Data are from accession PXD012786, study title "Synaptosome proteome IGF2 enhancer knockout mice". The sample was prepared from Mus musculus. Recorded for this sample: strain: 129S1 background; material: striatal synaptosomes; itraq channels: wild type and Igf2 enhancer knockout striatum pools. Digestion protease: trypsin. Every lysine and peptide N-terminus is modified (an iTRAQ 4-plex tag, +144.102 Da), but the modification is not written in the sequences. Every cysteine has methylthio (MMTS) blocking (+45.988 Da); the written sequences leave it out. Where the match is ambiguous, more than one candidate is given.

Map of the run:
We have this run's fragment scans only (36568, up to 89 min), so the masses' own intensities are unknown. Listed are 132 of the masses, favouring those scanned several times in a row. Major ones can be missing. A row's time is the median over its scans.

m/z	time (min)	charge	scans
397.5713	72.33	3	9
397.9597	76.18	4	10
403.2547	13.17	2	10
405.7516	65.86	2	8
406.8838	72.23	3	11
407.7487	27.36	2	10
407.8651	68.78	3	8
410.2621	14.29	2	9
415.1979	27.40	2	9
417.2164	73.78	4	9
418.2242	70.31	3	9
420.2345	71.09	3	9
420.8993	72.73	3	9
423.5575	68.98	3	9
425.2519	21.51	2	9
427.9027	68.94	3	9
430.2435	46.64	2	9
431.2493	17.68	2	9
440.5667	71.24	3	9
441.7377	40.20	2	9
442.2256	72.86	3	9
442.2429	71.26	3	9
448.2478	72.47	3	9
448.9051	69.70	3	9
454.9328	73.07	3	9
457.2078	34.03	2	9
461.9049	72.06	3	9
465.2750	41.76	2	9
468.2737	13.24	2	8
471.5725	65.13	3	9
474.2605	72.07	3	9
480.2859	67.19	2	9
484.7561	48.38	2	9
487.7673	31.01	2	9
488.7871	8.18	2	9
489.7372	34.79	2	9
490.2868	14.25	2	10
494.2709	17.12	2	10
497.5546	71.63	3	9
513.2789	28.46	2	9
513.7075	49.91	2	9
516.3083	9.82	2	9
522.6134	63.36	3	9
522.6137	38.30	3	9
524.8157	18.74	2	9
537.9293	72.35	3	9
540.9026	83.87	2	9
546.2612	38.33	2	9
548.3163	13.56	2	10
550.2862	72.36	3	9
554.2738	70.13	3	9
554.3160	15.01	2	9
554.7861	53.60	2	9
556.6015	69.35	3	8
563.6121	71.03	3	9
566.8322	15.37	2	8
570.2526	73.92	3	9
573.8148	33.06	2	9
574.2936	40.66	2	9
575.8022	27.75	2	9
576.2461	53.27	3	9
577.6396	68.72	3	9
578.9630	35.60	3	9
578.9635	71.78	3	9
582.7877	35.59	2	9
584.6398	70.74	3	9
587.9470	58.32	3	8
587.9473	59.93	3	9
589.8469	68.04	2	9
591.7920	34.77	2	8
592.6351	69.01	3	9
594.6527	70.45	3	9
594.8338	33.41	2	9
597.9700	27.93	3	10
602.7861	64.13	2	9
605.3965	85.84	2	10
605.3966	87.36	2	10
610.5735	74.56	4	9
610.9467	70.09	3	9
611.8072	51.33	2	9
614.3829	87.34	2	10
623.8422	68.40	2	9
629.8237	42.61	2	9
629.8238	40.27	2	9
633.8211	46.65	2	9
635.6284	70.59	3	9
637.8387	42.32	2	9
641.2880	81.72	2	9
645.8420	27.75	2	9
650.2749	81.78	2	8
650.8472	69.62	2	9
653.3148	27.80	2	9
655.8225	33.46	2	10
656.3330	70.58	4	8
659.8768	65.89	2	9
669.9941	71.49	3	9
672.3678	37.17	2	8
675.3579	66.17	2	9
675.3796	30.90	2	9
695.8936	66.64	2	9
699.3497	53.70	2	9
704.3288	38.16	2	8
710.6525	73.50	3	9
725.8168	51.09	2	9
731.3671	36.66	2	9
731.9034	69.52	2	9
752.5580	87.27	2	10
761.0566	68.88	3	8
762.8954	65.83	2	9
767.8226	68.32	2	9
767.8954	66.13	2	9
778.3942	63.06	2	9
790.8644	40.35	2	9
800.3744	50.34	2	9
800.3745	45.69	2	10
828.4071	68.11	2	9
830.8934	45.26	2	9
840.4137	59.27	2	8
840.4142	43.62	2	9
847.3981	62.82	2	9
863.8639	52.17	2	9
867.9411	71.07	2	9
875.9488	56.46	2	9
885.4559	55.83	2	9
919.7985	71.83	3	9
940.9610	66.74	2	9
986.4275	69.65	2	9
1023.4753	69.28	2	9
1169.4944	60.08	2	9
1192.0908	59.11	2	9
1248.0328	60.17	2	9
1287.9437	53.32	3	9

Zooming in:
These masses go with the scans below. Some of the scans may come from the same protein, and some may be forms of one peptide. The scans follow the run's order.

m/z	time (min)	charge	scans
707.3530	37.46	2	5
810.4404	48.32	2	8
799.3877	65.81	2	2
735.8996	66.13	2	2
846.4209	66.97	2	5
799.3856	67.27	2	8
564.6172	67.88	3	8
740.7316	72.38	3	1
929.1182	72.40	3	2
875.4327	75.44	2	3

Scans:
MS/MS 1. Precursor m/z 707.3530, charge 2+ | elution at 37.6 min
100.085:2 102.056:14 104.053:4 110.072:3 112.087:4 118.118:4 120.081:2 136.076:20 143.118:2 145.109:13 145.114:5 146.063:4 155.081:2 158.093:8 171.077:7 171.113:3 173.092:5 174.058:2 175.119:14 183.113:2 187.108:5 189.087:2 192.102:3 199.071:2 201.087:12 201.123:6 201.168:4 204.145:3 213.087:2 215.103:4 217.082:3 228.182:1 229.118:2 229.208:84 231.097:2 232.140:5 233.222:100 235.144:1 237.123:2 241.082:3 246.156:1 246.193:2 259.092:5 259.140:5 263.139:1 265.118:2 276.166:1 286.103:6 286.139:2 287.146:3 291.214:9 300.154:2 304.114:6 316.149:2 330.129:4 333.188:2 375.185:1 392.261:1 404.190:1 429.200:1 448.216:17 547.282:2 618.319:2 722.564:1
Suggested sequence: STDVAEEVYTR, 0.99
Source protein: Guanine deaminase (Gda, Q9R111)
Fragment assignments:
mz,ion
136.076,imm Y
448.216,b3
102.056,imm E
175.119,y1
145.109,whole tag
158.093,y1-NH3
232.140,b1
259.140,y2-NH3
112.087,imm R-NH3
204.145,a1
618.319,b5
547.282,b4
333.188,b2
276.166,y2

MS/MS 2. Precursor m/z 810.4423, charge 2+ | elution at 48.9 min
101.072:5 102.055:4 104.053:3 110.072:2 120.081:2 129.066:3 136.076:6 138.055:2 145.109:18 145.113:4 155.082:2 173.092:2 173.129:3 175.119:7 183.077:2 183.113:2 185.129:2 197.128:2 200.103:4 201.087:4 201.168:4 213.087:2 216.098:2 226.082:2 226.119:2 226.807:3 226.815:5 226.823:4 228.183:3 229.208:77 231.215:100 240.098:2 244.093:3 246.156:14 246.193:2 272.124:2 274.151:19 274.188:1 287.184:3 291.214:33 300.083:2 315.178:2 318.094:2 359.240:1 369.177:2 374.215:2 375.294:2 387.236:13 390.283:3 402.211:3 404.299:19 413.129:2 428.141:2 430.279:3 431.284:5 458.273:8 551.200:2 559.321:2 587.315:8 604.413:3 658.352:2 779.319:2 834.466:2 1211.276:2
Suggested sequence: ELAEAQDDSILK, 0.99
Source protein: ATP synthase F(0) complex subunit e, mitochondrial (Atp5me, Q06185)
Fragment assignments:
mz,ion
291.214,y1
274.151,b1
404.299,y2
145.109,whole tag
246.156,a1
387.236,b2
458.273,b3
587.315,b4
101.072,imm Q
102.055,imm E
430.279,a3
604.413,y4
300.083,int. DDS-H2O
658.352,b5
559.321,a4
272.124,int. AEA
318.094,int. DDS
834.466,y6
274.188,y1-NH3
359.240,a2

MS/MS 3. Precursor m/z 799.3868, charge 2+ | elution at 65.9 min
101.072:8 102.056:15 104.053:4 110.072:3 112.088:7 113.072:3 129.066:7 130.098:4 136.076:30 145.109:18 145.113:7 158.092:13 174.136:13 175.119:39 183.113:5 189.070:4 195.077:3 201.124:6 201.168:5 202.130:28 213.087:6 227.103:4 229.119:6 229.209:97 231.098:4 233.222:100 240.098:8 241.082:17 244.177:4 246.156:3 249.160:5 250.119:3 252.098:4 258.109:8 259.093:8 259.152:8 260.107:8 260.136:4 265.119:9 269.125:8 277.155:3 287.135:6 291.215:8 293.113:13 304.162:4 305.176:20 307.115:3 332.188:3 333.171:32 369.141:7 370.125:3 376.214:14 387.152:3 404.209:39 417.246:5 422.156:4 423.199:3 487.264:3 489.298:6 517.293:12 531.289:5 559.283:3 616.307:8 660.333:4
Suggested sequence: GMALYEEEQVER, 0.99
Source protein: Rabphilin-3A (Rph3a, P47708)
Fragment assignments:
mz,ion
404.209,b3
175.119,y1
333.171,b2
136.076,imm Y
202.130,b1
305.176,a2
145.109,whole tag
102.056,imm E
376.214,a3
174.136,a1
158.092,y1-NH3
517.293,b4
101.072,imm Q
112.088,imm R-NH3
369.141,int. EEQ-H2O
287.135,y2-NH3
489.298,a4
531.289,y4
422.156,int. YEE
304.162,y2
104.053,imm M
660.333,y5
387.152,int. EEQ

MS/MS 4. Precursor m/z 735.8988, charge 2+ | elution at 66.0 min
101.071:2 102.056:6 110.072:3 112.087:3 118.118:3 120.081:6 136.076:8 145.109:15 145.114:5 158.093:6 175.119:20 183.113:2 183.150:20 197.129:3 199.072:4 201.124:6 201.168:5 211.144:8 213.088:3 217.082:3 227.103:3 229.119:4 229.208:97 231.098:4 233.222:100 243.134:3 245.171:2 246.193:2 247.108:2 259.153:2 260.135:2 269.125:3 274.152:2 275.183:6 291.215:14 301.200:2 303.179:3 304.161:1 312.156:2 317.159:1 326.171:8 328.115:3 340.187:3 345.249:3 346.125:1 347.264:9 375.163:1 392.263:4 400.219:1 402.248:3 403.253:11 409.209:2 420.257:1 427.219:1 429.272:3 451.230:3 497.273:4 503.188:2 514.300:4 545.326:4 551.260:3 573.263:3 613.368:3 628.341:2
Suggested sequence: GTPLDTEVPLER, 0.90
Source protein: Pyruvate carboxylase, mitochondrial (Pc, Q05920)
Fragment assignments:
mz,ion
175.119,y1
145.109,whole tag
158.093,y1-NH3
102.056,imm E
275.183,a2
497.273,y4-NH3
514.300,y4
112.087,imm R-NH3
303.179,b2
613.368,y5
628.341,b5
304.161,y2
400.219,y3-NH3

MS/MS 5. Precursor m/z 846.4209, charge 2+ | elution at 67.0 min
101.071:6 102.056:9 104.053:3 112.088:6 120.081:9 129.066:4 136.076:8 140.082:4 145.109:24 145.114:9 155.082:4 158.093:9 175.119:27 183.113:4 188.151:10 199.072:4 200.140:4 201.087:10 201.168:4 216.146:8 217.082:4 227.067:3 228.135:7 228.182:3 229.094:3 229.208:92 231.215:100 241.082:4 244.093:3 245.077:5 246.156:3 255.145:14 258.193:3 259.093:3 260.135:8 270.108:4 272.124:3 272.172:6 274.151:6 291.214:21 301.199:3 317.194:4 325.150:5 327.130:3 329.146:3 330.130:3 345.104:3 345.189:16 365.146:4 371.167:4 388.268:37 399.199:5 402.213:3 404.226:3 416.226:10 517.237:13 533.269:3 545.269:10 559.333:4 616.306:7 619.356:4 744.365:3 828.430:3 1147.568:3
Suggested sequence: AEAEAQAEELSFPR, 0.99
Source protein: Pyruvate carboxylase, mitochondrial (Pc, Q05920)
Fragment assignments:
mz,ion
175.119,y1
145.109,whole tag
345.189,b2
255.145,y2-NH3
545.269,b4
416.226,b3
188.151,a1
158.093,y1-NH3
102.056,imm E
120.081,imm F
216.146,b1
616.306,b5
101.071,imm Q
272.172,y2
112.088,imm R-NH3
317.194,a2
619.356,y5
744.365,b6
329.146,int. EAQ
330.130,int. EAE
272.124,int. AEA
1147.568,y10
402.213,y3-NH3

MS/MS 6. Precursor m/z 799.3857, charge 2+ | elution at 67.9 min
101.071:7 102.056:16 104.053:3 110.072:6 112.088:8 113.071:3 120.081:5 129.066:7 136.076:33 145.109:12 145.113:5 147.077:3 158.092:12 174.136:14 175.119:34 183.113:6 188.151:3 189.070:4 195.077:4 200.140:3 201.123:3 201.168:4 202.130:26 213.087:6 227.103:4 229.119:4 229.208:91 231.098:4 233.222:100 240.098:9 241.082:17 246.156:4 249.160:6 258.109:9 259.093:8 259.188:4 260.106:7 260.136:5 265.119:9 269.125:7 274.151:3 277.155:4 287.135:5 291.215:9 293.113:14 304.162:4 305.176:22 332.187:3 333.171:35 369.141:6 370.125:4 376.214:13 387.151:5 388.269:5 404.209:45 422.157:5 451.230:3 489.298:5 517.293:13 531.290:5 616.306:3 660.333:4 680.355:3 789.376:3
The same precursor as scan 3, but 2 min later. Recurring here: that scan's b1, b2, b3, b4, y1, y2, y4 and y5.
Suggested sequence: GMALYEEEQVER, 0.99
Source protein: Rabphilin-3A (Rph3a, P47708)
Fragment assignments:
mz,ion
404.209,b3
333.171,b2
175.119,y1
136.076,imm Y
202.130,b1
305.176,a2
102.056,imm E
174.136,a1
517.293,b4
376.214,a3
158.092,y1-NH3
145.109,whole tag
112.088,imm R-NH3
101.071,imm Q
369.141,int. EEQ-H2O
531.290,y4
489.298,a4
422.157,int. YEE
387.151,int. EEQ
287.135,y2-NH3
660.333,y5
304.162,y2
680.355,b5
104.053,imm M
789.376,y6

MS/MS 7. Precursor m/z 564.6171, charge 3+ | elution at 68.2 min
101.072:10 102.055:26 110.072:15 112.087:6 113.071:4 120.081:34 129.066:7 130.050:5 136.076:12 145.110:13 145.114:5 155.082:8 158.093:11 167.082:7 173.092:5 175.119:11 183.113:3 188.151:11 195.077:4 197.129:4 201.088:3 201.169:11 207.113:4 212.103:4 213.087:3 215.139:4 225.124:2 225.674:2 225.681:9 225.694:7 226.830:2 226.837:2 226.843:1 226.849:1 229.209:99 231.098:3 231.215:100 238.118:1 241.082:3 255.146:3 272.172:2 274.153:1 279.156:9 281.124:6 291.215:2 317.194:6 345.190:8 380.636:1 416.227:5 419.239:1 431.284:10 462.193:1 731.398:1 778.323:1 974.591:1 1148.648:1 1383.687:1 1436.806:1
The same neutral mass as scan 5, at another charge. Recurring here: that scan's b2, b3, y1 and y2.
Suggested sequence: AEAEAQAEELSFPR, 0.90
Source protein: Pyruvate carboxylase, mitochondrial (Pc, Q05920)
Fragment assignments:
mz,ion
120.081,imm F
102.055,imm E
145.110,whole tag
158.093,y1-NH3
175.119,y1
188.151,a1
101.072,imm Q
345.190,b2
112.087,imm R-NH3
317.194,a2
416.227,b3
255.146,y2-NH3
272.172,y2
419.239,y3

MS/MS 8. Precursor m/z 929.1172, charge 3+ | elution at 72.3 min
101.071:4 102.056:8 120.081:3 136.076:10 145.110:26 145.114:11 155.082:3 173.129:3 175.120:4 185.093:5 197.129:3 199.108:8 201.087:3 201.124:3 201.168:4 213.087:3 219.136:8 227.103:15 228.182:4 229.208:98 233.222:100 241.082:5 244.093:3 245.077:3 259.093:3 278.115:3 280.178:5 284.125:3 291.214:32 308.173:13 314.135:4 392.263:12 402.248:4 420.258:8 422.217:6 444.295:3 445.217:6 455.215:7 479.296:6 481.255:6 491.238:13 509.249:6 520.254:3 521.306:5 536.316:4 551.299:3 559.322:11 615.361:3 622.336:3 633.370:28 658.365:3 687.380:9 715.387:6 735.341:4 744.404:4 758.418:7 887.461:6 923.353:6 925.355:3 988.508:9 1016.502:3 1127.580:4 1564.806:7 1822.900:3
Suggested sequence: YNSPELDEEGYSIRPEEPGSTK, 0.99
Source protein: SH3-containing GRB2-like protein 3-interacting protein 1 (Sgip1, Q8VD37)
Fragment assignments:
mz,ion
291.214,y1
633.370,y5
145.110,whole tag
308.173,b1
491.238,b3-H2O
392.263,y2
136.076,imm Y
988.508,y8
102.056,imm E
1564.806,y13
455.215,int. PELD
481.255,a3
422.217,b2
479.296,y3
509.249,b3
280.178,a1
735.341,b5
536.316,y4
1127.580,y9-NH3
744.404,y6-H2O
314.135,int. SPE
1822.900,y15
615.361,y5-H2O
284.125,int. EPG

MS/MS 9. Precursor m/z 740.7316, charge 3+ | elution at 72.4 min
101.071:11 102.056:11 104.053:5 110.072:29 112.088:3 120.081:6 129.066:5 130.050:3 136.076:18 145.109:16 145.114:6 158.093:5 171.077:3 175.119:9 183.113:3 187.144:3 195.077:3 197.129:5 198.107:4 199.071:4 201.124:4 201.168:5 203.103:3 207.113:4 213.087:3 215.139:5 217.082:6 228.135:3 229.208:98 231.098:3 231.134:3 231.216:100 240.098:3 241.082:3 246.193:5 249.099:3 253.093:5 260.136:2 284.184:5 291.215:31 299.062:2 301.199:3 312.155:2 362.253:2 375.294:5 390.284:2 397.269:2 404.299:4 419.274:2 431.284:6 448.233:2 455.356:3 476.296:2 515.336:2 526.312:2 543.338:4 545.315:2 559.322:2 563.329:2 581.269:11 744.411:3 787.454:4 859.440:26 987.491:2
Suggested sequence: RIEGSGDQVDTLELSGGAK, 0.99
Source protein: Dynamin-3 (Dnm3, Q8BZ98)
Fragment assignments:
mz,ion
291.215,y1
859.440,b7
145.109,whole tag
101.071,imm Q
102.056,imm E
543.338,b3
112.088,imm R-NH3
744.411,b6
476.296,y4
362.253,y2
545.315,y5-H2O
526.312,b3-NH3
987.491,b8
563.329,y5
397.269,b2-NH3
419.274,y3

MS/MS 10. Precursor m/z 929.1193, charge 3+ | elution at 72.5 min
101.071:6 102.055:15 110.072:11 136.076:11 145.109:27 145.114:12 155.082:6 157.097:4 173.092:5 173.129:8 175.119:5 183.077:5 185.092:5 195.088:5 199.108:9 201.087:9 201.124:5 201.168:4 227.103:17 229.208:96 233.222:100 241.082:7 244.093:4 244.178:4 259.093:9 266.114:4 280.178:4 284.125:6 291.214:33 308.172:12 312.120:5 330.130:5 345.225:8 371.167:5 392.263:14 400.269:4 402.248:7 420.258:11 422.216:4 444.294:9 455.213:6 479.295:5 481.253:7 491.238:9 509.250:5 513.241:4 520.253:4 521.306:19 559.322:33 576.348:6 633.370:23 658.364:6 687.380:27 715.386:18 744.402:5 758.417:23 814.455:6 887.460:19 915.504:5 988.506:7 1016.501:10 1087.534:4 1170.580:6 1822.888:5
The same precursor as scan 8 and at about the same time. The peaks in common include scan 8's b2, b3, y1, y2, y3, y5, y8 and y15.
Suggested sequence: YNSPELDEEGYSIRPEEPGSTK, 0.85
Source protein: SH3-containing GRB2-like protein 3-interacting protein 1 (Sgip1, Q8VD37)
Fragment assignments:
mz,ion
291.214,y1
145.109,whole tag
633.370,y5
102.055,imm E
392.263,y2
308.172,b1
136.076,imm Y
491.238,b3-H2O
988.506,y8
481.253,a3
1822.888,y15
479.295,y3
744.402,y6-H2O
509.250,b3
422.216,b2
280.178,a1

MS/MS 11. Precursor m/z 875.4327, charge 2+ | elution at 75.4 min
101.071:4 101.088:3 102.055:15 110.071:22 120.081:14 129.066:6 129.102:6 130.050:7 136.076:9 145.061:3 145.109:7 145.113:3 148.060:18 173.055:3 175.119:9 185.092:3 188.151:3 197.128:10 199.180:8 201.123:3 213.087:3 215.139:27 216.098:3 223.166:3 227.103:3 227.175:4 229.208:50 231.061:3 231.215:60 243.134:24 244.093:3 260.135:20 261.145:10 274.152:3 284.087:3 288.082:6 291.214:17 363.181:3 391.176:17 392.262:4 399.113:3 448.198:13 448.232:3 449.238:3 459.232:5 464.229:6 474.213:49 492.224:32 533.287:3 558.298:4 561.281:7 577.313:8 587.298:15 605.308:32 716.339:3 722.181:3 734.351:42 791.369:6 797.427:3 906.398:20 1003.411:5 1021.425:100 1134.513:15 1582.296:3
Suggested sequence: DMTLEGDDLILEIE, 0.99
Source protein: Pyruvate carboxylase, mitochondrial (Pc, Q05920)
Fragment assignments:
mz,ion
1021.425,b8
474.213,b3-H2O
734.351,b5
492.224,b3
605.308,b4
215.139,int. TL
243.134,y2-H2O
260.135,b1
906.398,b7
148.060,y1
391.176,b2
102.055,imm E
587.298,b4-H2O
1134.513,b9
197.128,int. TL-H2O
261.145,y2
577.313,a4
199.180,int. LI-CO
145.109,whole tag
130.050,y1-H2O
791.369,b6
288.082,int. GDD
464.229,a3
1003.411,b8-H2O
227.175,int. LI
363.181,a2
173.055,int. GD
716.339,b5-H2O
231.061,int. DD
145.061,int. GD-CO

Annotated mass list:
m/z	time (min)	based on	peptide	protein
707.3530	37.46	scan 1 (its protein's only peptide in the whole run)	STDVAEEVYTR	Gda (rests on one peptide)
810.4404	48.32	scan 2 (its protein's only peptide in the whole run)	ELAEAQDDSILK	Atp5me (rests on one peptide)
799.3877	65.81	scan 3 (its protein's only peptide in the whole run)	GMALYEEEQVER	Rph3a (rests on one peptide)
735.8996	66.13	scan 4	GTPLDTEVPLER	Pc
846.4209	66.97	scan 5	AEAEAQAEELSFPR	Pc
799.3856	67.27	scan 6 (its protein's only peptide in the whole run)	GMALYEEEQVER	Rph3a (rests on one peptide)
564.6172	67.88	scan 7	AEAEAQAEELSFPR	Pc
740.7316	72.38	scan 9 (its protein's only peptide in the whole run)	RIEGSGDQVDTLELSGGAK	Dnm3 (rests on one peptide)
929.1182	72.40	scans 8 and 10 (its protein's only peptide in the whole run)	YNSPELDEEGYSIRPEEPGSTK	Sgip1 (rests on one peptide)
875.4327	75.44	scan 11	DMTLEGDDLILEIE	Pc

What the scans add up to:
- Scans 4, 5, 7 and 11: 3 peptides of Pyruvate carboxylase, mitochondrial (Pc, Q05920). These scans cover residues 819-830, 929-942 and 1165-1178 of its 1178 residues.